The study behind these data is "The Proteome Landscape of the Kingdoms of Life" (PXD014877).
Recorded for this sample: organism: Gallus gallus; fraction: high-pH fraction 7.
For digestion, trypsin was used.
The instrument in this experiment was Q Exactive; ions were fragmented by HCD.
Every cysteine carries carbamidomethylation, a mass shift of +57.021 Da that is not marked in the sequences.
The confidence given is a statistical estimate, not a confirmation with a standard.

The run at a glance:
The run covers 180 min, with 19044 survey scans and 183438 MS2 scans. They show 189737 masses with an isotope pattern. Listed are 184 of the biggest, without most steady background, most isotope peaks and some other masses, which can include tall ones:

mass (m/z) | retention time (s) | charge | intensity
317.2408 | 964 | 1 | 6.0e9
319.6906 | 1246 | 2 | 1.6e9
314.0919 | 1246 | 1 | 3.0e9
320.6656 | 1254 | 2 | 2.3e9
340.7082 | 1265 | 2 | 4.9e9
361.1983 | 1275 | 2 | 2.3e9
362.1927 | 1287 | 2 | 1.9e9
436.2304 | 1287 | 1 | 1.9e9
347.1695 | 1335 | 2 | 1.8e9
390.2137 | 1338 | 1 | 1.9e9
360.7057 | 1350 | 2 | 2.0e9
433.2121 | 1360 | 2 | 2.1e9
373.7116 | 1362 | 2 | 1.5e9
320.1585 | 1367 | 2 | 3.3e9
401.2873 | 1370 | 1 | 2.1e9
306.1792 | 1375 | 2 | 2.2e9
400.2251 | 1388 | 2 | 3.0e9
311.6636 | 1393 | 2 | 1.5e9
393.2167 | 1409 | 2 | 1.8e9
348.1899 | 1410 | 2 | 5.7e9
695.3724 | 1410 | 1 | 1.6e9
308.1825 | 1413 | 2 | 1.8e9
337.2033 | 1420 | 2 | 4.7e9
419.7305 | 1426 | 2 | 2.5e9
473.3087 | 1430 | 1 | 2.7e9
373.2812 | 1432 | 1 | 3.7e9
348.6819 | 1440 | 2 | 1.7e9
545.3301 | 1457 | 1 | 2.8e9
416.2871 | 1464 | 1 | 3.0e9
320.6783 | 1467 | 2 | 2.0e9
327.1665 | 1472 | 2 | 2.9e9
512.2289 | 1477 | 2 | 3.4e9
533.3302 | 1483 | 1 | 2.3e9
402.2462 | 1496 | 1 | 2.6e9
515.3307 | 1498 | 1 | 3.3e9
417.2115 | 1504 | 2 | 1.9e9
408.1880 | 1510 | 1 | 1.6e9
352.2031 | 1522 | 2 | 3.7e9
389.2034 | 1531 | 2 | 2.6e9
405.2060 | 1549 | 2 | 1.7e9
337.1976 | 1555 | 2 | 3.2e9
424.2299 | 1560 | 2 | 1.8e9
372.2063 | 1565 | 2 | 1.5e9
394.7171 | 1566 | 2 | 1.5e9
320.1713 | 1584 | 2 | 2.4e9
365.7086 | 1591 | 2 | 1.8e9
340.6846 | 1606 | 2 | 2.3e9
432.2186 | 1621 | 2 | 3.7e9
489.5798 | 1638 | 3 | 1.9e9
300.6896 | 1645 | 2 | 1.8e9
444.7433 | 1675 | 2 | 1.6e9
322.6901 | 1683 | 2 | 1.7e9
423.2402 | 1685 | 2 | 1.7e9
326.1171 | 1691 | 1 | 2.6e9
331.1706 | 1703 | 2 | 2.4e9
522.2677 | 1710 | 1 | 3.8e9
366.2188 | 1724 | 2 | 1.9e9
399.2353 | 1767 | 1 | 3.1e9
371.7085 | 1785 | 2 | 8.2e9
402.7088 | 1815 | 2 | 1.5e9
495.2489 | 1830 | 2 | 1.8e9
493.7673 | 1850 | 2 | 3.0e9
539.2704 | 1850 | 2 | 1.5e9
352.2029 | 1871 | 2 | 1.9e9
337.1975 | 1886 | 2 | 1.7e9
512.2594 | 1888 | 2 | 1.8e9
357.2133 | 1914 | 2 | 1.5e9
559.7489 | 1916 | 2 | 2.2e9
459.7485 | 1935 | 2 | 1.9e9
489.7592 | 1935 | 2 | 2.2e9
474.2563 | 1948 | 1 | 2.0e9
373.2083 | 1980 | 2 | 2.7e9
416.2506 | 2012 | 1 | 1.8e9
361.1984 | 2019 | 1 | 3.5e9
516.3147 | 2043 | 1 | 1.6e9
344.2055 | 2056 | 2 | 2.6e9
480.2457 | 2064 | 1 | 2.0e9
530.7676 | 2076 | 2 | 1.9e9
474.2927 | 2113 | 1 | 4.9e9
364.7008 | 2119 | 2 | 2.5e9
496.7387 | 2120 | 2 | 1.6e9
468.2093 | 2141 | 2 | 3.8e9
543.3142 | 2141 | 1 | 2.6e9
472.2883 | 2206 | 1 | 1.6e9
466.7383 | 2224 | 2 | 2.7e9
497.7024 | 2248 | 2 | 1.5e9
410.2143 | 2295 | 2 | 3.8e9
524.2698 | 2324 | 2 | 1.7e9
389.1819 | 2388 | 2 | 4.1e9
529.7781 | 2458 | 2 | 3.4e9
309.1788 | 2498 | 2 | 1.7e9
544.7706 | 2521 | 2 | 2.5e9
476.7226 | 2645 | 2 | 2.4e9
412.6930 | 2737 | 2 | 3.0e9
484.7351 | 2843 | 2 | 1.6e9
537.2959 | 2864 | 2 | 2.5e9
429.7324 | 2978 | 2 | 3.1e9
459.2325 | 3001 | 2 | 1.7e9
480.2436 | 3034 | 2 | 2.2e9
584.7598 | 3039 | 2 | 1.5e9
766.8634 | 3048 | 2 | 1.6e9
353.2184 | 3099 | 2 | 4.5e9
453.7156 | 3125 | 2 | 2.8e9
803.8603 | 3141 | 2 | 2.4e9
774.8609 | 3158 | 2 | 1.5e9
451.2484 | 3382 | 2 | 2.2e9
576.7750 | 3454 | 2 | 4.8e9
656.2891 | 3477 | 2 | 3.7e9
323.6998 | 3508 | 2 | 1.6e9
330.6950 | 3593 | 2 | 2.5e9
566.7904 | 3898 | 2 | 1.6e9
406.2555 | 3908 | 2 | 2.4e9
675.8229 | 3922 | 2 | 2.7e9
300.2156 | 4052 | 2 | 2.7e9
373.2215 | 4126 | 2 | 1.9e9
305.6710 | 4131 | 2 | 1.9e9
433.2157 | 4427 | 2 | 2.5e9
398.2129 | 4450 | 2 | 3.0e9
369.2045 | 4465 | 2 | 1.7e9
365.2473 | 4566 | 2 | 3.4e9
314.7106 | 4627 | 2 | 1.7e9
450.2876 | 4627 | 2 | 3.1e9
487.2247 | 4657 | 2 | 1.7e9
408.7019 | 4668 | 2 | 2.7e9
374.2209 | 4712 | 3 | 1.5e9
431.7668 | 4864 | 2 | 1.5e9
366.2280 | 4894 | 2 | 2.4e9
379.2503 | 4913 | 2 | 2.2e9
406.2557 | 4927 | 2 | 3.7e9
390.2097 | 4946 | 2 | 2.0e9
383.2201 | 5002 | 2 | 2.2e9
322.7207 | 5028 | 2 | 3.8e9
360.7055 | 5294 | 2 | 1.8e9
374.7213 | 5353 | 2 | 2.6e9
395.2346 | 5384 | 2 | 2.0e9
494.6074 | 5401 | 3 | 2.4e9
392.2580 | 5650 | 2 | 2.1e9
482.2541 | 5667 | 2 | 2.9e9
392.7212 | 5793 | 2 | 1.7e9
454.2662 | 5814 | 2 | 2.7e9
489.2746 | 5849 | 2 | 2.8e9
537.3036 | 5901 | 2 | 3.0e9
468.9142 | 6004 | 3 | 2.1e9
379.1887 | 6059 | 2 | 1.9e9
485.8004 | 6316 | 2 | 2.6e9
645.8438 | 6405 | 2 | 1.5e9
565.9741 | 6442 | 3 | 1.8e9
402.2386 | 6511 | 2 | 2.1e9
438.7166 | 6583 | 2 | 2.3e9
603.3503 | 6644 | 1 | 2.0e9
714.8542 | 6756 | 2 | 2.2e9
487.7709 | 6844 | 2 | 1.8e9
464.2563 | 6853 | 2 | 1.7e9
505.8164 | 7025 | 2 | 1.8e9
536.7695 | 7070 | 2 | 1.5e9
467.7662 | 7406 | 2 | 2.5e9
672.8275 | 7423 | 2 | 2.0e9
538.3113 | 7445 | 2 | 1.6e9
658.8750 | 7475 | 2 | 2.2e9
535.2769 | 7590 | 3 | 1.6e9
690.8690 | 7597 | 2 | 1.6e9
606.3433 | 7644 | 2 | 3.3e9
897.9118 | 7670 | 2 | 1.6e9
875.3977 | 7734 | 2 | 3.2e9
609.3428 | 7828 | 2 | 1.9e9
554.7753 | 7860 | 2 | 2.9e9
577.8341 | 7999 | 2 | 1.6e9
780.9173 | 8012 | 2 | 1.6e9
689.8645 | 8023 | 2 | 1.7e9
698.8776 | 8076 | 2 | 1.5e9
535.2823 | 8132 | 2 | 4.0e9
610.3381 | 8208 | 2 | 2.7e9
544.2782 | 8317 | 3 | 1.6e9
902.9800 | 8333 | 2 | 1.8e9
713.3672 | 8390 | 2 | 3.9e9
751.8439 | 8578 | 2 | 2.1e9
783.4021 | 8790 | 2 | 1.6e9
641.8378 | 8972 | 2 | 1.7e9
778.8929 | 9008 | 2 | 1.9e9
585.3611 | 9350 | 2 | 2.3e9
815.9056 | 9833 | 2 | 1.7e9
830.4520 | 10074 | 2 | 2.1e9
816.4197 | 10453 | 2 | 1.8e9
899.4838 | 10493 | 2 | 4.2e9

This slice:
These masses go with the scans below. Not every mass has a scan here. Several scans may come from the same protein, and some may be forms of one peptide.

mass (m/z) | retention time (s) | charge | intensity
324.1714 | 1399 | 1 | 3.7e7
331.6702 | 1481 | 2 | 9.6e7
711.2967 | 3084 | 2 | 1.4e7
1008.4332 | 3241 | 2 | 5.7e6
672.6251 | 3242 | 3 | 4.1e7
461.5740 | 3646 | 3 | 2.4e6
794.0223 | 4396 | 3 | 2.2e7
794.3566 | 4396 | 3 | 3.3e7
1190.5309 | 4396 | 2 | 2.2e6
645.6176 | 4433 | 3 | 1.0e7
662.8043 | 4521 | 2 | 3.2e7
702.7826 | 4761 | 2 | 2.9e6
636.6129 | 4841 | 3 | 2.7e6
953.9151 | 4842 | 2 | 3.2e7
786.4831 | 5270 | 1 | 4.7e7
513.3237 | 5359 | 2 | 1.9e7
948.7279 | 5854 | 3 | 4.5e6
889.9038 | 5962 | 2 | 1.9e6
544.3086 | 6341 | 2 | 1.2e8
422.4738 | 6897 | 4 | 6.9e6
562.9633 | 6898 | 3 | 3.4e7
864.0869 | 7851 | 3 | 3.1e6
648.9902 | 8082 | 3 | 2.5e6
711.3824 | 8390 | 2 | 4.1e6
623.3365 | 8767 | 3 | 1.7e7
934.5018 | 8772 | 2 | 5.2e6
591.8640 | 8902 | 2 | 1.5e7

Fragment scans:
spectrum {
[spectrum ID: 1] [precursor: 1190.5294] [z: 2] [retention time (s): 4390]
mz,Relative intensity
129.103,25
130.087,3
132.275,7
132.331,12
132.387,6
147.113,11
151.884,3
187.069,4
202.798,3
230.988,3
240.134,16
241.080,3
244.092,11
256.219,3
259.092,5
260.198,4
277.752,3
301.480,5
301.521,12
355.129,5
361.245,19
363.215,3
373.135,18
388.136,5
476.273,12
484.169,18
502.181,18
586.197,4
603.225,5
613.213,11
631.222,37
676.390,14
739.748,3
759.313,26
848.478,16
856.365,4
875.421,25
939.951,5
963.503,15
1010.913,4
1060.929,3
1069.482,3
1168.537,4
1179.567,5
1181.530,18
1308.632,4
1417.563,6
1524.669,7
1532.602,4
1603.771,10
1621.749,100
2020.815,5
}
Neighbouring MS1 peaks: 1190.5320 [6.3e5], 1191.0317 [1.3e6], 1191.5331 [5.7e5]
Best candidate: GGEEEEKPSEETDDTASLDTIK 0.99
Assignments: y1-H2O = 129.103, y1-NH3 = 130.087, y1 = 147.113, int. EE-H2O = 241.080, b3 = 244.092, int. EE = 259.092, y2 = 260.198, b4-H2O = 355.129, y3 = 361.245, b4 = 373.135, int. EEE = 388.136, y4 = 476.273, b5-H2O = 484.169, b5 = 502.181, a6 = 603.225, b6-H2O = 613.213, b6 = 631.222, y6 = 676.390, b7 = 759.313, y8 = 848.478, b8 = 856.365, y16^2+ = 875.421, y17^2+ = 939.951, y9 = 963.503, b20^2+ = 1060.929, y11 = 1179.567, precursor-H2O^2+ = 1181.530, y12 = 1308.632, b13 = 1417.563, y14 = 1524.669, b14 = 1532.602, y15 = 1621.749

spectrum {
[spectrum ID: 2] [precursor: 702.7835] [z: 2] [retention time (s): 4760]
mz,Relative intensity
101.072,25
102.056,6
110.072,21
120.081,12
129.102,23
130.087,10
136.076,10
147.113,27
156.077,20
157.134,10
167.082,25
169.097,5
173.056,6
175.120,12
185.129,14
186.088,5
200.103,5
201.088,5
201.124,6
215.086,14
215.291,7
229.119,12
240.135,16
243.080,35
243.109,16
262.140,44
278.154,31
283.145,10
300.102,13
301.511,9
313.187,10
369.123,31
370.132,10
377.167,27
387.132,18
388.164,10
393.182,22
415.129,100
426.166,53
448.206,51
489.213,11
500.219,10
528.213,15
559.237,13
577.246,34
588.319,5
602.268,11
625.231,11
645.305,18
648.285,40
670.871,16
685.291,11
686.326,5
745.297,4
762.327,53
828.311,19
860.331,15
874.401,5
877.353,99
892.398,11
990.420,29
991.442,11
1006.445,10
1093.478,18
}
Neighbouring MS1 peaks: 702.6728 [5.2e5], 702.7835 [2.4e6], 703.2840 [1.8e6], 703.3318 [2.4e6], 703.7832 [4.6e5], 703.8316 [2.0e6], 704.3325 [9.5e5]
Best candidate: [-17.0265]-QMGDLDNAEADDK 0.99
Assignments: imm(Q) = 101.072, imm(E) = 102.056, y1-H2O = 129.102, y1-NH3 = 130.087, y1 = 147.113, int. GD = 173.056, int. NA = 186.088, int. AE = 201.088, int. DL-CO = 201.124, a2 = 215.086, int. DL = 229.119, b2 = 243.080, y2 = 262.140, b3 = 300.102, y3 = 377.167, a4 = 387.132, b4 = 415.129, y4 = 448.206, a5 = 500.219, b5 = 528.213, y5-H2O = 559.237, y5 = 577.246, b6-H2O = 625.231, y6 = 648.285, y7-NH3 = 745.297, y7 = 762.327, y8-NH3 = 860.331, y8 = 877.353

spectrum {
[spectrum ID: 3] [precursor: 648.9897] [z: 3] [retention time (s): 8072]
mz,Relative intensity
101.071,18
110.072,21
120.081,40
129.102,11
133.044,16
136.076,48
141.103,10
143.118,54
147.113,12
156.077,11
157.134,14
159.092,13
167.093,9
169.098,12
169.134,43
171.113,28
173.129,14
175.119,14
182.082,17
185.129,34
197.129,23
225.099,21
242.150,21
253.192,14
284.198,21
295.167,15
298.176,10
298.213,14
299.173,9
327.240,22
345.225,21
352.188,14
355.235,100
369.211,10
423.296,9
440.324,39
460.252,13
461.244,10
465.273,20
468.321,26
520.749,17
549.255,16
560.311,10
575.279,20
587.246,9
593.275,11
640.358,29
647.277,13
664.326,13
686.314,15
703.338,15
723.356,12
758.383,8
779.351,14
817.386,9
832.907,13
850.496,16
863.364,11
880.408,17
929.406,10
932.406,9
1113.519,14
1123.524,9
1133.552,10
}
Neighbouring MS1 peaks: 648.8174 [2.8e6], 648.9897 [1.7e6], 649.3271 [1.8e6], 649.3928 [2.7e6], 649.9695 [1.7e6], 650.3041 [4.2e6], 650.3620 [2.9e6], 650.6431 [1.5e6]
Best candidate: AFRPPAPLYDGLYQEAH 0.85
Assignments: imm(Q) = 101.071, imm(H) = 110.072, imm(F) = 120.081, imm(Y) = 136.076, y1 = 156.077, b7^2+ = 369.211, b6 = 640.358, y5 = 647.277, y7 = 817.386, b8 = 850.496, y8 = 932.406

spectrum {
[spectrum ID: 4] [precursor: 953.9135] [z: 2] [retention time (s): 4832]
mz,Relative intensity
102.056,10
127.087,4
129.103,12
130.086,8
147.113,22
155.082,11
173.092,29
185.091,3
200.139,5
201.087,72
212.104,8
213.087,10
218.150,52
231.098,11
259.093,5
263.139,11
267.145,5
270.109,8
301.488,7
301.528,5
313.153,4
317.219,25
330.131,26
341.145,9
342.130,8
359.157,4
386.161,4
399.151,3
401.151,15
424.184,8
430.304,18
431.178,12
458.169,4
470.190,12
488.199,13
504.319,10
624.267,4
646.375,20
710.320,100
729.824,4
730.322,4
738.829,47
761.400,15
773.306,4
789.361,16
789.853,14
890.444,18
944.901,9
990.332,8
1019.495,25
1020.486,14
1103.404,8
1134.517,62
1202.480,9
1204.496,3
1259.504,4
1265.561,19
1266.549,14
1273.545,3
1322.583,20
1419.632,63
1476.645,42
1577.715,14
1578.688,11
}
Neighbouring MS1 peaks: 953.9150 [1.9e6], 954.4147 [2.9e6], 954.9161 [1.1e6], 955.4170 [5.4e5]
Best candidate: AEETGPGMDEEDSELVAK 0.99
Assignments: imm(E) = 102.056, int. GP-CO = 127.087, y1-H2O = 129.103, y1-NH3 = 130.086, y1 = 147.113, int. GP = 155.082, a2 = 173.092, y2-H2O = 200.139, b2 = 201.087, int. GPG = 212.104, int. ET-H2O = 213.087, y2 = 218.150, int. ET = 231.098, int. EE = 259.093, int. TGPG = 313.153, y3 = 317.219, b3 = 330.131, int. PGMD = 401.151, y4 = 430.304, b4 = 431.178, b5-H2O = 470.190, b5 = 488.199, b7-H2O = 624.267, y6 = 646.375, y13^2+ = 710.320, y14-H2O^2+ = 729.824, y14-NH3^2+ = 730.322, y14^2+ = 738.829, y7 = 761.400, b8 = 773.306, y15^2+ = 789.361, y8 = 890.444, precursor-H2O^2+ = 944.901, y9 = 1019.495, y10 = 1134.517, y11 = 1265.561, y12 = 1322.583, y13 = 1419.632, y14 = 1476.645, y15 = 1577.715

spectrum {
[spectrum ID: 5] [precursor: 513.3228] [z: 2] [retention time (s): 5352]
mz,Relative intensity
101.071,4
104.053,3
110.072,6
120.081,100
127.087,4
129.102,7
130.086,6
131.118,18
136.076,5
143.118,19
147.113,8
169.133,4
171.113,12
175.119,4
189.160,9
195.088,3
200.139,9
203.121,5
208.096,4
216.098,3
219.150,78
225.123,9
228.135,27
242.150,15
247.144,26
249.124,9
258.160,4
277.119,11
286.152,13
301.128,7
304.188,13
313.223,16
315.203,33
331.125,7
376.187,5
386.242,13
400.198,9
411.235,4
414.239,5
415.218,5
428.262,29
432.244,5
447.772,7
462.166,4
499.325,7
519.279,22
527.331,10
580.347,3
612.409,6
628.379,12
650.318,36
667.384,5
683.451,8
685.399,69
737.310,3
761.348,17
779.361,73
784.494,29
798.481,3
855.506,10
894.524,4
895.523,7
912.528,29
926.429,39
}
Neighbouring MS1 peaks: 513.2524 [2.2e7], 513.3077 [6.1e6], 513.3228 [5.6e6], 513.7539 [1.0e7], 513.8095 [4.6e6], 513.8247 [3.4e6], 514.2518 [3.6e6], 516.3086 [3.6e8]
Best candidate: LQTALLAPAK 0.99
Assignments: imm(Q) = 101.071, y1-H2O = 129.102, y1-NH3 = 130.086, y1 = 147.113, y2-H2O = 200.139, b2-NH3 = 225.123, b2 = 242.150, y3 = 315.203, y4 = 386.242, b4 = 414.239, y9-H2O^2+ = 447.772, y5 = 499.325, y6 = 612.409, y7 = 683.451, y8 = 784.494, y9-NH3 = 895.523

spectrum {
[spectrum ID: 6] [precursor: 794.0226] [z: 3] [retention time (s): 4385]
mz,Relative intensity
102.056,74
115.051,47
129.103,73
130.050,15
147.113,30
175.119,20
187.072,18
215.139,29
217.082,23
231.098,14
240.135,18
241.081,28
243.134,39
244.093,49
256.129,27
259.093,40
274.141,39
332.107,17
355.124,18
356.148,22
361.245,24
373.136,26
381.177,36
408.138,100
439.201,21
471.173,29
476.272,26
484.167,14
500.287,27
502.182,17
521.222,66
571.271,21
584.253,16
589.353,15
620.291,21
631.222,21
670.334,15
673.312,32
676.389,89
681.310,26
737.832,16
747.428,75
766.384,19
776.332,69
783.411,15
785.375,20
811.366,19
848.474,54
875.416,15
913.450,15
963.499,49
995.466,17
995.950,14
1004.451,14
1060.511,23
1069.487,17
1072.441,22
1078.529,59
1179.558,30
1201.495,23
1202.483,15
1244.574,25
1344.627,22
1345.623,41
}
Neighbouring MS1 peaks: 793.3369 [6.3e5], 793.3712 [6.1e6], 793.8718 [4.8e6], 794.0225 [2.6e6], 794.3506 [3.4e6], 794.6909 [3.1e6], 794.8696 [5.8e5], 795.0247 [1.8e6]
The same neutral mass as scan 1, at another charge and at about the same time. Recurring here: scan 1's b6, y1, y3, y4, y6, y8, y9 and y16^2+.
Best candidate: GGEEEEKPSEETDDTASLDTIK 0.99
Assignments: imm(E) = 102.056, b2 = 115.051, y1-H2O = 129.103, y1 = 147.113, int. GE = 187.072, int. TI = 215.139, int. SE = 217.082, int. ET = 231.098, int. EE-H2O = 241.081, b3 = 244.093, int. EE = 259.093, int. TDD = 332.107, b4-H2O = 355.124, y3 = 361.245, b4 = 373.136, y4 = 476.272, b5-H2O = 484.167, b5 = 502.182, y5 = 589.353, b6 = 631.222, y6 = 676.389, y7 = 747.428, y8 = 848.474, y16^2+ = 875.416, y9 = 963.499, y18-H2O^2+ = 995.466, y18-NH3^2+ = 995.950, y10-H2O = 1060.511, b10 = 1072.441, y10 = 1078.529, b11 = 1201.495

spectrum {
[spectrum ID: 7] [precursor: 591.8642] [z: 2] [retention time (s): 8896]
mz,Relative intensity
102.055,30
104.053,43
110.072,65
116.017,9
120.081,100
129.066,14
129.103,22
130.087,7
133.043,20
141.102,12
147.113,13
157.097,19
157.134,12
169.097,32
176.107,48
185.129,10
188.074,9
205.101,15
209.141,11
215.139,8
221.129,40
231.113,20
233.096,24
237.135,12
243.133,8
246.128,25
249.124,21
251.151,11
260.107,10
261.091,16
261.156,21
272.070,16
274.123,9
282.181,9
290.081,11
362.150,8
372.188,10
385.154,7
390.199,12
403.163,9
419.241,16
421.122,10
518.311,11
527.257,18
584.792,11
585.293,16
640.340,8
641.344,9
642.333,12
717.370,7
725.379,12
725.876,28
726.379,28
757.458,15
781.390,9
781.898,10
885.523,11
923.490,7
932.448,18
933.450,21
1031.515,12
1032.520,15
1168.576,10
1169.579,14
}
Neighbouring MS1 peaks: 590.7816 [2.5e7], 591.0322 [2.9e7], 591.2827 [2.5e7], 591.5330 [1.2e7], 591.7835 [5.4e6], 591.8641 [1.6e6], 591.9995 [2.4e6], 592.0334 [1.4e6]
Best candidate: ALLQADGLILR 0.50
Assignments: a2 = 157.134, b2 = 185.129, y7 = 757.458, y8 = 885.523
Apparently also in the isolation window: FTMECLEPAIHVYELHENK (4+, m/z 590.78): y1 = 147.113, b2 = 249.124, y2 = 261.156, y3 = 390.199, y4 = 527.257, y5 = 640.340, y7 = 932.448, y8 = 1031.515, y9 = 1168.576

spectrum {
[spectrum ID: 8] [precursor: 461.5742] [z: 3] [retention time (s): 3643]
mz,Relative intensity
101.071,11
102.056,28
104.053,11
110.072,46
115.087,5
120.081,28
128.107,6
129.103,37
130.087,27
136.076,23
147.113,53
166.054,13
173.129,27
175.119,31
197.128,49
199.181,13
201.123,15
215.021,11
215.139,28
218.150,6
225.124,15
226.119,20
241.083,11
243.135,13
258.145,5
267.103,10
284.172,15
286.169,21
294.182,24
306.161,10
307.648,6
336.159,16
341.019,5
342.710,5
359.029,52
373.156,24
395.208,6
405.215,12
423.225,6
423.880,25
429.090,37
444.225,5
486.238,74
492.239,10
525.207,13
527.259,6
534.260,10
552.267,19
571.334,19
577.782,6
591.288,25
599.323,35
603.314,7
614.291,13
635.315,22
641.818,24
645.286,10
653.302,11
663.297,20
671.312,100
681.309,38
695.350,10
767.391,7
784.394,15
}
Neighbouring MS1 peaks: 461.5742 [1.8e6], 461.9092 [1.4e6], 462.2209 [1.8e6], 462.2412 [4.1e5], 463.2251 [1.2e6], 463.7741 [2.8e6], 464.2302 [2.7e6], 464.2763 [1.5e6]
Best candidate: IPQM[+15.9949]LIGSDQHK 0.99
Assignments: imm(Q) = 101.071, imm(M) = 104.053, imm(H) = 110.072, y1-H2O = 129.103, y1-NH3 = 130.087, y1 = 147.113, int. IGS = 258.145, y2 = 284.172, y5^2+ = 307.648, y6^2+ = 336.159, int. PQM[+15.9949] = 373.156, y3-NH3 = 395.208, y11^3+ = 423.880, b4 = 486.238, y4 = 527.259, y10-H2O^2+ = 577.782, b5 = 599.323, y11-CH4SO^2+ = 603.314, y5 = 614.291, y11^2+ = 635.315, y6-H2O = 653.302, y6 = 671.312, y7 = 784.394

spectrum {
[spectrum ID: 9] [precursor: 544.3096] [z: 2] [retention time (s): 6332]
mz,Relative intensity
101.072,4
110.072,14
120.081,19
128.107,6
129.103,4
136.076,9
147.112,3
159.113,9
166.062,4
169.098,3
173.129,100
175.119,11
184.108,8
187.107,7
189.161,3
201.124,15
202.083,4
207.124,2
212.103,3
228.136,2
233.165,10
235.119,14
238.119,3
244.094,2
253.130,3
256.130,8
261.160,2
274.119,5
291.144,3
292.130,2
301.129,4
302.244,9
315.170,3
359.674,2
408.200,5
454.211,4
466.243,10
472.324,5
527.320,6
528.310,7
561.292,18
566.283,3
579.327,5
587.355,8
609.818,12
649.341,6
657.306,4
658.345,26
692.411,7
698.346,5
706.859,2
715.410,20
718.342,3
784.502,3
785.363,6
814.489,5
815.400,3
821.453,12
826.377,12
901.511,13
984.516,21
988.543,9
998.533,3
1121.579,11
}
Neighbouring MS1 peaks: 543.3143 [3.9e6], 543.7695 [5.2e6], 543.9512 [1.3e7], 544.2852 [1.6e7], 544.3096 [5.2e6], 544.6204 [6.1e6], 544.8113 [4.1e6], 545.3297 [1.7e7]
Best candidate: VSSVQDLLAR 0.99
Assignments: imm(Q) = 101.072, a2 = 159.113, b2-H2O = 169.098, y1 = 175.119, b2 = 187.107, b3-H2O = 256.130, y4 = 472.324, y5 = 587.355, y6 = 715.410, y8 = 901.511, y9 = 988.543

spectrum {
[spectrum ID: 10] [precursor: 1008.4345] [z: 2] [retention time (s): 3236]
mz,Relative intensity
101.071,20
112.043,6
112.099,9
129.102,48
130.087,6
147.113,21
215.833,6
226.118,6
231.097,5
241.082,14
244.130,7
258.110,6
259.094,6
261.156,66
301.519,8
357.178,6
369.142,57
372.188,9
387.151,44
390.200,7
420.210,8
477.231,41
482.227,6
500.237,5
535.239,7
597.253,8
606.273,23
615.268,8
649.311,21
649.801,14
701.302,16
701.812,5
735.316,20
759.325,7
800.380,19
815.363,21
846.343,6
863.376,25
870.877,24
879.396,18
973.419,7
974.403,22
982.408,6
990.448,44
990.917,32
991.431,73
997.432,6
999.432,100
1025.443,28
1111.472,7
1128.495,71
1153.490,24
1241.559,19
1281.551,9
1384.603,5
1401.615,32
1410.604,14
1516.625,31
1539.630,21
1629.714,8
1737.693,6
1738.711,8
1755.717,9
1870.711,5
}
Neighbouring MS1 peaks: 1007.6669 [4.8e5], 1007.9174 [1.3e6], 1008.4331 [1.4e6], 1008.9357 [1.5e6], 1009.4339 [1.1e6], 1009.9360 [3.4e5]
Best candidate: EEQLDCLHQQEESENK 0.99
Assignments: imm(Q) = 101.071, y1-H2O = 129.102, y1-NH3 = 130.087, y1 = 147.113, a2 = 231.097, b2-H2O = 241.082, y2-NH3 = 244.130, int. EQ = 258.110, b2 = 259.094, y2 = 261.156, int. QLD = 357.178, b3-H2O = 369.142, y3-H2O = 372.188, b3 = 387.151, y3 = 390.200, y4 = 477.231, b4-H2O = 482.227, b4 = 500.237, b5-H2O = 597.253, y5 = 606.273, b5 = 615.268, y11^2+ = 701.302, y6 = 735.316, y13^2+ = 815.363, y7-NH3 = 846.343, y7 = 863.376, y14-NH3^2+ = 870.877, y14^2+ = 879.396, y8-H2O = 973.419, y8-NH3 = 974.403, y8 = 991.431, precursor-H2O^2+ = 999.432, b8 = 1025.443, y9-NH3 = 1111.472, y9 = 1128.495, b9 = 1153.490, y10 = 1241.559, b10 = 1281.551, y11 = 1401.615, b11 = 1410.604, y12 = 1516.625, b12 = 1539.630, y13 = 1629.714, b14-H2O = 1737.693, b14-NH3 = 1738.711, b14 = 1755.717

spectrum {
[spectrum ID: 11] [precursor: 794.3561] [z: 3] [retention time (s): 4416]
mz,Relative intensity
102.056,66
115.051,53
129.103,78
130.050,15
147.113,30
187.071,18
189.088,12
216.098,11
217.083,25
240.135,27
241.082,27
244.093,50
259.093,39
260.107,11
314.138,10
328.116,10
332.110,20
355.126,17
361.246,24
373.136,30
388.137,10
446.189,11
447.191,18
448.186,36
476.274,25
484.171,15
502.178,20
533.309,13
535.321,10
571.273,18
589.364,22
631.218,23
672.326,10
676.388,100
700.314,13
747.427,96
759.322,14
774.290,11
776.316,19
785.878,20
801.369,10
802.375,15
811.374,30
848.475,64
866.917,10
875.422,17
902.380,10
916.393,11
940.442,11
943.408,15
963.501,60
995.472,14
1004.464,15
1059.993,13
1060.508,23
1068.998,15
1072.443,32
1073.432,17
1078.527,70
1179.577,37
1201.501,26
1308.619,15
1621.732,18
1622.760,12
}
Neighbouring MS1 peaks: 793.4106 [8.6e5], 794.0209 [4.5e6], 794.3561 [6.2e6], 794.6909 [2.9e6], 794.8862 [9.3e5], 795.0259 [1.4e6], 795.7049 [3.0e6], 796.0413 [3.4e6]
Best candidate: GGEEEEKPSEETDDTASLDTIK selected as M+1 0.99
Assignments: imm(E) = 102.056, b2 = 115.051, y1-H2O = 129.103, y1 = 147.113, int. GE = 187.071, int. SE-CO = 189.088, a3 = 216.098, int. SE = 217.083, int. EE-H2O = 241.082, b3 = 244.093, int. EE = 259.093, int. PSE = 314.138, int. TDD = 332.110, b4-H2O = 355.126, y3 = 361.246, b4 = 373.136, int. EEE = 388.137, y4 = 476.274, b5-H2O = 484.171, b5 = 502.178, y5 = 589.364, b6 = 631.218, y6 = 676.388, y7 = 747.427, b7 = 759.322, y15-H2O^2+ = 802.375, y15^2+ = 811.374, y8 = 848.475, y16-NH3^2+ = 866.917, y16^2+ = 875.422, b9 = 943.408, y9 = 963.501, y18-H2O^2+ = 995.472, y18^2+ = 1004.464, y19-H2O^2+ = 1059.993, y10-H2O = 1060.508, y19^2+ = 1068.998, b10 = 1072.443, y10 = 1078.527, y11 = 1179.577, b11 = 1201.501, y12 = 1308.619, y15 = 1621.732

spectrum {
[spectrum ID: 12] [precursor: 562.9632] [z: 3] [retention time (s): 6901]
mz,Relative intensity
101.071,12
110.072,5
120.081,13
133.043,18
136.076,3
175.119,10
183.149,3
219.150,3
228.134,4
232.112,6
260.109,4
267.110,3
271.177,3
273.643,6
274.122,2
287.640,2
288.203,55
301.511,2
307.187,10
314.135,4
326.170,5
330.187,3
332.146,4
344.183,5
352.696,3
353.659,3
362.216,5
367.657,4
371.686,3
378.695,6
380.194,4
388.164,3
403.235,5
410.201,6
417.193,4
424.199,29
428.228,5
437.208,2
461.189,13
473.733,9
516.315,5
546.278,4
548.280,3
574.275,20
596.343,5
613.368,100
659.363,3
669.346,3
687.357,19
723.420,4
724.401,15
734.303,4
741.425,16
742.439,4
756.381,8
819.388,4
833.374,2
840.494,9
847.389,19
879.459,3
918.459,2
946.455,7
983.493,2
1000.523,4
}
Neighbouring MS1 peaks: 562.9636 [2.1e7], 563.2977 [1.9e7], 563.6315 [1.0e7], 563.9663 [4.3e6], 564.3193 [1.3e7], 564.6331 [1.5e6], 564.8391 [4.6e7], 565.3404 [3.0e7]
Best candidate: GHHEILCVQPLDLR 0.99
Assignments: imm(Q) = 101.071, imm(H) = 110.072, imm(C(cam)) = 133.043, y1 = 175.119, int. VQ = 228.134, int. CV-CO = 232.112, int. CV = 260.109, int. HE = 267.110, y2-NH3 = 271.177, int. LC = 274.122, b5^2+ = 287.640, y2 = 288.203, y5^2+ = 307.187, b3-H2O = 314.135, int. PLD = 326.170, b3 = 332.146, b6^2+ = 344.183, int. HEI = 380.194, int. CVQ = 388.164, y3 = 403.235, b7^2+ = 424.199, b4 = 461.189, b8^2+ = 473.733, y4 = 516.315, a5 = 546.278, b5 = 574.275, y5-NH3 = 596.343, y5 = 613.368, a6 = 659.363, b6-H2O = 669.346, b6 = 687.357, y6-H2O = 723.420, y6-NH3 = 724.401, y6 = 741.425, a7 = 819.388, y7 = 840.494, b7 = 847.389, a8 = 918.459, b8 = 946.455, y8-NH3 = 983.493, y8 = 1000.523

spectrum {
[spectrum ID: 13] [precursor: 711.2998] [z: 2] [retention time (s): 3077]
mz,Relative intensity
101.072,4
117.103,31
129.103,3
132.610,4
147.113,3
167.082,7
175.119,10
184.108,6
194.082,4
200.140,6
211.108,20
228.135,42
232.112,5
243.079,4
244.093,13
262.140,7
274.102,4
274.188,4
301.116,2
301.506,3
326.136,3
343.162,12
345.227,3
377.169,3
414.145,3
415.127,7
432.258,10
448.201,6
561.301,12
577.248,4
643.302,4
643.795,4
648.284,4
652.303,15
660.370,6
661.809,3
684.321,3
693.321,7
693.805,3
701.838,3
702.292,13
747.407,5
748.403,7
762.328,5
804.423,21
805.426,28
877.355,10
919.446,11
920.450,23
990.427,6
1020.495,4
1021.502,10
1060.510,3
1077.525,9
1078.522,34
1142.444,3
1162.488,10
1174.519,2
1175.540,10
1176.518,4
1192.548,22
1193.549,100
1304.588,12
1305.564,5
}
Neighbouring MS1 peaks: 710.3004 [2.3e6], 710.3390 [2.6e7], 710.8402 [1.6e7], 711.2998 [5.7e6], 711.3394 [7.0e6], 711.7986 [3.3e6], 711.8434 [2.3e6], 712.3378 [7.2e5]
Relative to scan 2, this peptide measures about 17.03 Da heavier. Shared peaks include that scan's y1, y2, y3, y4, y5, y6, y7 and y8.
Best candidate: QMGDLDNAEADDK 0.90
Assignments: a1 = 101.072, y1-H2O = 129.103, y1 = 147.113, a2 = 232.112, b2-NH3 = 243.079, y2 = 262.140, y3 = 377.169, b4-H2O = 414.145, b4-NH3 = 415.127, y4 = 448.201, y5 = 577.248, y6 = 648.284, precursor-H2O^2+ = 702.292, y7 = 762.328, y8 = 877.355, b11-H2O = 1142.444, y11 = 1162.488
Apparently also in the isolation window: VQDGTDGSVESAVR (2+, m/z 710.34): y1 = 175.119, b2 = 228.135, y2 = 274.188, b3 = 343.162, y3 = 345.227, y4 = 432.258, y5 = 561.301, y6 = 660.370, y8 = 804.423, y9 = 919.446, y10 = 1020.495, y11 = 1077.525, y12 = 1192.548

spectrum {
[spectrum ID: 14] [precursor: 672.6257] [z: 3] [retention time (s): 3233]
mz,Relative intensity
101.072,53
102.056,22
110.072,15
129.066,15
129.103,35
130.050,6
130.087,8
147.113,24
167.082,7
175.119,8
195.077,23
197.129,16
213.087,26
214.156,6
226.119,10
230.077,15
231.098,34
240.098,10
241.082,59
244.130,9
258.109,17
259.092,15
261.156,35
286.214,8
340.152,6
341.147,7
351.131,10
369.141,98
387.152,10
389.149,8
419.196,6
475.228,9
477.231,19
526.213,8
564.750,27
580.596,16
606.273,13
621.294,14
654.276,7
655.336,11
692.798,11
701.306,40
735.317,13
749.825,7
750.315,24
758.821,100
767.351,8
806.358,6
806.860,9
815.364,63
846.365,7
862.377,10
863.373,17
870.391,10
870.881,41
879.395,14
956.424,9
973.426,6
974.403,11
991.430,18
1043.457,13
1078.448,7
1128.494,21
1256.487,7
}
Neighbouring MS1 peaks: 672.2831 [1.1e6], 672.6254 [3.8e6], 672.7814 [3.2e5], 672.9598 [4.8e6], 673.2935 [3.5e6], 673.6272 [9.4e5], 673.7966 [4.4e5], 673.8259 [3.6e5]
Same neutral mass as scan 10, in a different charge state and at about the same time. Shared peaks include scan 10's y5, y6, y7, y8, y9, y11^2+, y13^2+ and y14^2+.
Best candidate: EEQLDCLHQQEESENK 0.99
Assignments: imm(Q) = 101.072, a1 = 102.056, imm(H) = 110.072, y1-H2O = 129.103, y1-NH3 = 130.087, y1 = 147.113, a2 = 231.098, int. EQ-H2O = 240.098, b2-H2O = 241.082, y2-NH3 = 244.130, int. EQ = 258.109, b2 = 259.092, y2 = 261.156, b3-H2O = 369.141, b3 = 387.152, int. LDC = 389.149, y4 = 477.231, y9^2+ = 564.750, y5 = 606.273, y10^2+ = 621.294, y11-NH3^2+ = 692.798, y11^2+ = 701.306, y6 = 735.317, y12-NH3^2+ = 750.315, y12^2+ = 758.821, y13-H2O^2+ = 806.358, y13-H2O^2+ iso1 = 806.860, y13^2+ = 815.364, y7 = 863.373, y14-H2O^2+ = 870.391, y14-NH3^2+ = 870.881, y14^2+ = 879.395, y8-H2O = 973.426, y8-NH3 = 974.403, y8 = 991.430, y9 = 1128.494

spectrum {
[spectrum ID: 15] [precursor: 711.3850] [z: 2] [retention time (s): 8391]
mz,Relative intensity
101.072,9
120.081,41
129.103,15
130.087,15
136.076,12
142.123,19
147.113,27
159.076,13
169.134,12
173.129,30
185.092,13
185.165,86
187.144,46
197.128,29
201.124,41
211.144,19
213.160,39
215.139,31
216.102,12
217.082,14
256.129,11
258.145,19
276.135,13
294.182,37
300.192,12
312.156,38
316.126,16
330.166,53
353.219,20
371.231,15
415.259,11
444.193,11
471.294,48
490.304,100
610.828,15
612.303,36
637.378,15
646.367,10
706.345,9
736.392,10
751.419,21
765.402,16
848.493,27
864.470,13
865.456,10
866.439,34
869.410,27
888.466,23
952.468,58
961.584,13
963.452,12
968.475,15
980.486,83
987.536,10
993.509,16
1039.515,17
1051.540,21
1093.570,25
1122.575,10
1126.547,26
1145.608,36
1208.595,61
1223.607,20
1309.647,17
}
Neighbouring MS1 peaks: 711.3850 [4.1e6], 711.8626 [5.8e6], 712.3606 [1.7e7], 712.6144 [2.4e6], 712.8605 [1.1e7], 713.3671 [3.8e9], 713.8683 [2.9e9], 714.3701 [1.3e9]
Best candidate: VISAVSELM[+15.9949]ESLK 0.80
Assignments: y1-H2O = 129.103, y1-NH3 = 130.087, y1 = 147.113, a2 = 185.165, b2 = 213.160, b3 = 300.192, b4-H2O = 353.219, b4 = 371.231, y6 = 736.392, y8-CH4SO = 888.466, y8 = 952.468, y9-CH4SO = 987.536, y9 = 1051.540, y10 = 1122.575, y11-CH4SO = 1145.608

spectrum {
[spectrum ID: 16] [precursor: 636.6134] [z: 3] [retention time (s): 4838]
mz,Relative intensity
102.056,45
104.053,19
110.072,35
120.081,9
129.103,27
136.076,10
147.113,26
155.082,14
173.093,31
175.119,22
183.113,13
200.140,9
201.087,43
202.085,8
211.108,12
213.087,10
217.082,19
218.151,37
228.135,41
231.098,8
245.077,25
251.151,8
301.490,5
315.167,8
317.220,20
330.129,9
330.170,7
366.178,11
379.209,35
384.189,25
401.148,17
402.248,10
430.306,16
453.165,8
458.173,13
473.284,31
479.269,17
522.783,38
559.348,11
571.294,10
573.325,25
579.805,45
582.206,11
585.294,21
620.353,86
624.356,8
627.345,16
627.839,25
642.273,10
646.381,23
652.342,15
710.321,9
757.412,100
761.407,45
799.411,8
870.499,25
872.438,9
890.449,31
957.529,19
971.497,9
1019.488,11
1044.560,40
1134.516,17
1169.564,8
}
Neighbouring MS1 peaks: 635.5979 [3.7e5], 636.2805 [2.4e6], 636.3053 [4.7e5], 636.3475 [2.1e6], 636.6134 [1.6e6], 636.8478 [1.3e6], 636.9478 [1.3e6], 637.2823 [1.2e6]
Best candidate: AEETGPGMDEEDSELVAK selected as M+1 0.99
Assignments: imm(E) = 102.056, imm(M) = 104.053, y1-H2O = 129.103, y1 = 147.113, a2 = 173.093, y2-H2O = 200.140, b2 = 201.087, y2 = 218.151, y3 = 317.220, b3 = 330.129, int. SEL = 330.170, int. PGMD = 401.148, y4 = 430.306, y5 = 559.348, b7 = 642.273, y6 = 646.381, y13^2+ = 710.321, y7 = 761.407, y8-H2O = 872.438, y8 = 890.449, y9 = 1019.488, y10 = 1134.516

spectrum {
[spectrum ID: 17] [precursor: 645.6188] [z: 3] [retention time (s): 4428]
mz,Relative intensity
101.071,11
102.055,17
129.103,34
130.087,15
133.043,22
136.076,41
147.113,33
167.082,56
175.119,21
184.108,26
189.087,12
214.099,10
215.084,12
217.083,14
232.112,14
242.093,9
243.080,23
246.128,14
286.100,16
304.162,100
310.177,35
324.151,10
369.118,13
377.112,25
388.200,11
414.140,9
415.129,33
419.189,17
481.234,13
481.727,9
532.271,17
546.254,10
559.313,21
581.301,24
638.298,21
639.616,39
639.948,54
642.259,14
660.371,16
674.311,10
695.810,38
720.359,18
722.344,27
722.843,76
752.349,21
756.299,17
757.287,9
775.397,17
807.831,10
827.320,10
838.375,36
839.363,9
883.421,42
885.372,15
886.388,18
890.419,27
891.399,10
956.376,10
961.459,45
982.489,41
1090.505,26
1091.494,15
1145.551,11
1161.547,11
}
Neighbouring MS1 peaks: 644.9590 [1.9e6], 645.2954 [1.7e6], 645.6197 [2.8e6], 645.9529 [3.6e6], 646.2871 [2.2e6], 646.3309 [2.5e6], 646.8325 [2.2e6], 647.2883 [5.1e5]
Against scan 13, the neutral mass is about 513.25 Da heavier. Moved by the same mass: that scan's y1 to 660.371 (y5 here), y2 to 775.397 (y6 here), y3 to 890.419 (y7 here), y4 to 961.459 (y8 here), y5 to 1090.505 (y9 here).
Best candidate: QMGDLDNAEADDKLDER 0.99
Assignments: a1 = 101.071, imm(E) = 102.055, y1 = 175.119, a2 = 232.112, b2-H2O = 242.093, b2-NH3 = 243.080, y2 = 304.162, y6^2+ = 388.200, b4-H2O = 414.140, b4-NH3 = 415.129, y3 = 419.189, y8^2+ = 481.234, y4 = 532.271, y11^2+ = 638.298, precursor-H2O^3+ = 639.616, precursor-NH3^3+ = 639.948, b6-H2O = 642.259, y5 = 660.371, y12^2+ = 695.810, y13^2+ = 752.349, b7-H2O = 756.299, b7-NH3 = 757.287, y6 = 775.397, b15-NH3^2+ = 807.831, y15^2+ = 838.375, y7 = 890.419, b9-H2O = 956.376, y8 = 961.459, y9 = 1090.505, y10 = 1161.547

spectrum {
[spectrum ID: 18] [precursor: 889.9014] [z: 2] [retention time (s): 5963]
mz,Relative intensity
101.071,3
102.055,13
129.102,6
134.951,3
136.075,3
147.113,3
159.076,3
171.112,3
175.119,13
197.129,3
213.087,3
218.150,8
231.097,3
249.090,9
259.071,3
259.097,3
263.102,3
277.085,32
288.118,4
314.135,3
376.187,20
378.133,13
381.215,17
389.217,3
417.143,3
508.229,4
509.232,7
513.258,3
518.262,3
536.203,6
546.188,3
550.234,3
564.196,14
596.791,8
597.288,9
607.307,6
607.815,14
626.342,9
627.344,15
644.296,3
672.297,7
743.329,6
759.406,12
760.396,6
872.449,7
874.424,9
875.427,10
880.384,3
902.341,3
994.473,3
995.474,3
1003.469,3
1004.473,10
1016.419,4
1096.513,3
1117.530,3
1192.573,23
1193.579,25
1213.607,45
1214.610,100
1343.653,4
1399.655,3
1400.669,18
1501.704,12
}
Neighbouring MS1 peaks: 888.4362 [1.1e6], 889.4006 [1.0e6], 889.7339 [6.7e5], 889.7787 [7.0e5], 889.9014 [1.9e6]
Best candidate: M[+15.9949]ETGEPLEDQLEVDR selected as M+2 0.99
Assignments: imm(Q) = 101.071, imm(E) = 102.055, y1 = 175.119, b2-CH4SO = 213.087, a2 = 249.090, b2-H2O = 259.071, b2 = 277.085, int. ETG = 288.118, b3-CH4SO = 314.135, b3 = 378.133, y3 = 389.217, b4-H2O = 417.143, y4 = 518.262, a5 = 536.203, b5-H2O = 546.188, b5 = 564.196, y10^2+ = 607.307, y6 = 759.406, y7 = 874.424, y7 iso1 = 875.427, precursor-NH3^2+ = 880.384, y8 = 1003.469, y8 iso1 = 1004.473, y10 = 1213.607, y10 iso1 = 1214.610, y12 = 1399.655, y12 iso1 = 1400.669

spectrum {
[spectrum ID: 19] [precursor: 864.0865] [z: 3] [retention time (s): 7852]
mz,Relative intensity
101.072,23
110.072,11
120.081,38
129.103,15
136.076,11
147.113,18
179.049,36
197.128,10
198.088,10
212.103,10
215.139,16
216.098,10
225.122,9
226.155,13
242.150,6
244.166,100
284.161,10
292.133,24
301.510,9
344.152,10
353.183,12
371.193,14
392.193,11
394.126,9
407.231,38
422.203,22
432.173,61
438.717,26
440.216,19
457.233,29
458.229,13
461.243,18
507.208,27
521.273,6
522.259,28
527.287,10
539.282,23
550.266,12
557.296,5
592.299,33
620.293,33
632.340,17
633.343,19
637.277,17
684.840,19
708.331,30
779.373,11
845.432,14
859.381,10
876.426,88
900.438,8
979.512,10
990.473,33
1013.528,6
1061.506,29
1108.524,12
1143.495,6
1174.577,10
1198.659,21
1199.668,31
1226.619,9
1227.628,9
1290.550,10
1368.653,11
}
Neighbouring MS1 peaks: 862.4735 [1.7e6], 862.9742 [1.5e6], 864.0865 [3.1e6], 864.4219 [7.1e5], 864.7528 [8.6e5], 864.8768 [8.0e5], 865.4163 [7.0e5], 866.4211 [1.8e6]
Best candidate: EIQSVSQQLQNCLANPAGTSANMK selected as M+1 0.98
Assignments: imm(Q) = 101.072, y1-H2O = 129.103, y1 = 147.113, a2 = 215.139, b2-H2O = 225.122, b3-H2O = 353.183, b3 = 371.193, y3 = 392.193, y9^2+ = 438.717, b4-H2O = 440.216, b4 = 458.229, b5-H2O = 539.282, y5 = 550.266, b5 = 557.296, y7 = 708.331, y8 = 779.373, y9 = 876.426, b8 = 900.438, y10 = 990.473, b9 = 1013.528, y11 = 1061.506

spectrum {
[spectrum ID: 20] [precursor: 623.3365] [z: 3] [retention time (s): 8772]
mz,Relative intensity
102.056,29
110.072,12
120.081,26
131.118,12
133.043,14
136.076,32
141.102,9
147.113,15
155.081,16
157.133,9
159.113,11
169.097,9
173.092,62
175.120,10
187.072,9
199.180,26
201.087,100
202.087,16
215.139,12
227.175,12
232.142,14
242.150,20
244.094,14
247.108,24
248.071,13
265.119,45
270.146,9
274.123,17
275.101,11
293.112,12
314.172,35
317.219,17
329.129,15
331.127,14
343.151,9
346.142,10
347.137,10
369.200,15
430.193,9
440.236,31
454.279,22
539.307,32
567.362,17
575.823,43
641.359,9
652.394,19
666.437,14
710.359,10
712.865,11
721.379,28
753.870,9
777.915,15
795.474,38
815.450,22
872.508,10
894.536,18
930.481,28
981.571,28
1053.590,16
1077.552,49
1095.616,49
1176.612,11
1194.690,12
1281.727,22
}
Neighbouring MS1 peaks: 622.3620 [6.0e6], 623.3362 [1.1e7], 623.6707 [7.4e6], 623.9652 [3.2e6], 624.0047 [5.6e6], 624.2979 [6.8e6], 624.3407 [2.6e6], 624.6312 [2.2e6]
Best candidate: AEILCSVNSVEVLHGLK 0.99
Assignments: imm(E) = 102.056, imm(H) = 110.072, imm(C(cam)) = 133.043, y1 = 147.113, y3^2+ = 159.113, a2 = 173.092, int. IL-CO = 199.180, b2 = 201.087, int. IL = 227.175, int. CS = 248.071, int. LC = 274.123, b3 = 314.172, y3 = 317.219, int. CSV-H2O = 329.129, int. CSV = 347.137, int. NSVE = 430.193, y4 = 454.279, y10-H2O^2+ = 539.307, y5 = 567.362, y12^2+ = 641.359, y6 = 666.437, y13-NH3^2+ = 712.865, y13^2+ = 721.379, y14^2+ = 777.915, y7 = 795.474, y8 = 894.536, y9 = 981.571, y10 = 1095.616, y11 = 1194.690, y12 = 1281.727
Apparently also in the isolation window: EYASGGEVFDYLVAHGR (3+, m/z 623.96): y1 = 175.120, y2 = 232.142, b2 = 293.112, y3 = 369.200, y4 = 440.236, y6 = 652.394, y7 = 815.450, y8 = 930.481, y9 = 1077.552, y10 = 1176.612

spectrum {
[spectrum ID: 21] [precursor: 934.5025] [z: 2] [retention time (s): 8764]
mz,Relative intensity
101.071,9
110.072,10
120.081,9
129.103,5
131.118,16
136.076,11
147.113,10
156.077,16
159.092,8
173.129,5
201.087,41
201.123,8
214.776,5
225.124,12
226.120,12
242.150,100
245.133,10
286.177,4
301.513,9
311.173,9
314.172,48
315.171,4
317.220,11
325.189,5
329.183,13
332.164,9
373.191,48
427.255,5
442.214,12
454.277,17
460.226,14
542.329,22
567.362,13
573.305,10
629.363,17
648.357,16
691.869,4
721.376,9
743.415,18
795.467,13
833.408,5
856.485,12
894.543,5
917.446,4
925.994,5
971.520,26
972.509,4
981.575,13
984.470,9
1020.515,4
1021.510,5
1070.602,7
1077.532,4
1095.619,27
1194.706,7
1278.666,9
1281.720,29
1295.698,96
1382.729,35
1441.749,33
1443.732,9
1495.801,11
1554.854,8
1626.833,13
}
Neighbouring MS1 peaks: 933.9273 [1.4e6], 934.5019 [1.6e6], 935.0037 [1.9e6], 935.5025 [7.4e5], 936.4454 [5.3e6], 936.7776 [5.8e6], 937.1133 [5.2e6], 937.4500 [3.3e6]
The same neutral mass as scan 20, in a different charge state and at about the same time. Shared peaks include scan 20's y4, y5, y7, y8, y9, y10, y12 and y13^2+.
Best candidate: AEILCSVNSVEVLHGLK 0.99
Assignments: imm(H) = 110.072, y1-H2O = 129.103, y1 = 147.113, b2 = 201.087, a3 = 286.177, b3 = 314.172, y3 = 317.220, b4 = 427.255, y4 = 454.277, int. LCSV = 460.226, y5 = 567.362, y13^2+ = 721.376, y7 = 795.467, y8 = 894.543, precursor-NH3^2+ = 925.994, y9 = 981.575, y10 = 1095.619, y12 = 1281.720, y13 = 1441.749
Apparently also in the isolation window: LQMLSPQVDINSPINAK (2+, m/z 934.50): b2 = 242.150, b3 = 373.191, y5 = 542.329, b5 = 573.305, y6 = 629.363, y8 = 856.485, y9 = 971.520, y12 = 1295.698, y13 = 1382.729

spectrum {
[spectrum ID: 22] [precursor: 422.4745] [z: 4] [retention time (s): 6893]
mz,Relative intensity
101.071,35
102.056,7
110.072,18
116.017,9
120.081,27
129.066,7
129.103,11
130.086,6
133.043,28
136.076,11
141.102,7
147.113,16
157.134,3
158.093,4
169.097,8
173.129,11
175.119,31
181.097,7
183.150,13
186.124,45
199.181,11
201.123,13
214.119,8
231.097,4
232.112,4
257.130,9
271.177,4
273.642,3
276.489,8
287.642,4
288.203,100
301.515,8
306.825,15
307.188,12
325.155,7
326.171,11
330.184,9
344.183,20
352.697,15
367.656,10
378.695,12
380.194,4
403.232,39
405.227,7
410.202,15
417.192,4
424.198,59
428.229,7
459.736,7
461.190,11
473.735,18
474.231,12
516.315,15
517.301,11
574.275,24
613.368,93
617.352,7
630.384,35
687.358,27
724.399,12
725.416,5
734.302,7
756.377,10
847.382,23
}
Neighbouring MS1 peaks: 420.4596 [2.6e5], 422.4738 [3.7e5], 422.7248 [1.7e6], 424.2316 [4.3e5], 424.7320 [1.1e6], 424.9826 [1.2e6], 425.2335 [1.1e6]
Same neutral mass as scan 12, in a different charge state and at about the same time. Recurring here: that scan's b7^2+, b8^2+, y1, y2, y3, y4, y5 and y5^2+.
Best candidate: GHHEILCVQPLDLR 0.99
Assignments: imm(Q) = 101.071, imm(E) = 102.056, imm(H) = 110.072, imm(C(cam)) = 133.043, y1-NH3 = 158.093, y1 = 175.119, b4^2+ = 231.097, y2-NH3 = 271.177, b5^2+ = 287.642, y2 = 288.203, y5^2+ = 307.188, int. PLD = 326.171, b6^2+ = 344.183, int. HEI = 380.194, y3 = 403.232, b7^2+ = 424.198, b4 = 461.190, b8^2+ = 473.735, y4 = 516.315, b5 = 574.275, y5 = 613.368, b6 = 687.358, y6-NH3 = 724.399, b7 = 847.382

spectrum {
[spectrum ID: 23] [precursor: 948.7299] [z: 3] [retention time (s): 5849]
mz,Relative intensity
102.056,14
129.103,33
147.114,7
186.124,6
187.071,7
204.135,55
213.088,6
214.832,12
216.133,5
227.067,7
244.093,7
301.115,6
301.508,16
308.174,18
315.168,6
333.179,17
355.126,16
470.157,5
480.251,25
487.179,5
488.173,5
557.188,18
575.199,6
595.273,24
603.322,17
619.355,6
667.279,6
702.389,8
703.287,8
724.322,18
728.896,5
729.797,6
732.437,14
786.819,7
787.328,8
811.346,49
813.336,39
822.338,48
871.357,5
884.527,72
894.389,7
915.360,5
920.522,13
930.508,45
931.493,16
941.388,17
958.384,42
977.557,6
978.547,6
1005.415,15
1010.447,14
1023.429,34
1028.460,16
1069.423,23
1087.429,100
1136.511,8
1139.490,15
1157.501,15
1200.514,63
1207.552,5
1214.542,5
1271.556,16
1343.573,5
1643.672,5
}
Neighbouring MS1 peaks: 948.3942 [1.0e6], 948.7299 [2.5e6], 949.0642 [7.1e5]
Best candidate: EDQDSKPDIEGEDNAIEM[+15.9949]SEDFEGK selected as M+1 0.99
Assignments: a1 = 102.056, y1-H2O = 129.103, y1 = 147.114, y2-H2O = 186.124, int. EG = 187.071, y2 = 204.135, int. PD = 213.088, int. SK = 216.133, b2-H2O = 227.067, int. DQ = 244.093, int. DNA = 301.115, y3-H2O = 315.168, y3 = 333.179, b3-H2O = 355.126, b4-H2O = 470.157, y4 = 480.251, b5-H2O = 557.188, b5 = 575.199, y5 = 595.273, b6 = 703.287, y6 = 724.322, b13^2+ = 729.797, b14^2+ = 786.819, y7 = 811.346, b15-H2O^2+ = 813.336, b15^2+ = 822.338, y8-CH4SO = 894.389, b8 = 915.360, y8 = 958.384, b9-H2O = 1010.447, y9-CH4SO = 1023.429, b9 = 1028.460, y9-H2O = 1069.423, y9 = 1087.429, y10-CH4SO = 1136.511, b10-H2O = 1139.490, b10 = 1157.501, y10 = 1200.514, y11-CH4SO = 1207.552, y11 = 1271.556, b12 = 1343.573, b15 = 1643.672

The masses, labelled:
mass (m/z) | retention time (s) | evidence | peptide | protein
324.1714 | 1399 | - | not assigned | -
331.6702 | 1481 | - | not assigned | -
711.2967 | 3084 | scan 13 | QMGDLDNAEADDK | MDN1
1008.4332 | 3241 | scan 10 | EEQLDCLHQQEESENK | MDN1
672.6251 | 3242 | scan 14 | EEQLDCLHQQEESENK | MDN1
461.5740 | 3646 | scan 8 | IPQM[+15.9949]LIGSDQHK | MDN1
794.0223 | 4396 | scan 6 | GGEEEEKPSEETDDTASLDTIK | MDN1
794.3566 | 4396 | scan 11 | GGEEEEKPSEETDDTASLDTIK selected as M+1 | MDN1
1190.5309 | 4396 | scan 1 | GGEEEEKPSEETDDTASLDTIK | MDN1
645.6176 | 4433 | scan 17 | QMGDLDNAEADDKLDER | MDN1
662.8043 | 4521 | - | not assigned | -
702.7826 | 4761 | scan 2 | [-17.0265]-QMGDLDNAEADDK | MDN1
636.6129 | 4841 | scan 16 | AEETGPGMDEEDSELVAK selected as M+1 | MDN1
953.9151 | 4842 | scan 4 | AEETGPGMDEEDSELVAK | MDN1
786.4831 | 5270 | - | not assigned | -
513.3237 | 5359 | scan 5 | LQTALLAPAK | MDN1
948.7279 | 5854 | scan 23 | EDQDSKPDIEGEDNAIEM[+15.9949]SEDFEGK selected as M+1 | MDN1
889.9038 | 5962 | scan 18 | M[+15.9949]ETGEPLEDQLEVDR selected as M+2 | MDN1
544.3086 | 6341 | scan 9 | VSSVQDLLAR | MDN1
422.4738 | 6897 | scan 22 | GHHEILCVQPLDLR | MDN1
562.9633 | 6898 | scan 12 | GHHEILCVQPLDLR | MDN1
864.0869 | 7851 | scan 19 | EIQSVSQQLQNCLANPAGTSANMK selected as M+1 | MDN1
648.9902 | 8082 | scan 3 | AFRPPAPLYDGLYQEAH | MDN1
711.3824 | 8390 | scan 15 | VISAVSELM[+15.9949]ESLK (uncertain) | MDN1, if the peptide is right
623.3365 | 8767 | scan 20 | AEILCSVNSVEVLHGLK | MDN1
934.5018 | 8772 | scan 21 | AEILCSVNSVEVLHGLK | MDN1
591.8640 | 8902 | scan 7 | ALLQADGLILR (only a guess) | MDN1, if the peptide is right

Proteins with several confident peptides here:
- Scans 1, 2, 3, 4, 5, 6, 8, 9, 10, 11, 12, 13, 14, 16, 17, 18, 19, 20, 21, 22 and 23: 14 peptides of Midasin (MDN1, A0A8V0XG49). These scans cover residues 2747-2758, 2762-2785, 3302-3318, 3327-3336, 3442-3458, 3582-3596, 3980-3995, 4135-4148, 4189-4198, 4513-4534, 4696-4720, 4744-4760 and 4778-4795 of its 5575 residues. Scans 7 and 15 may belong here too.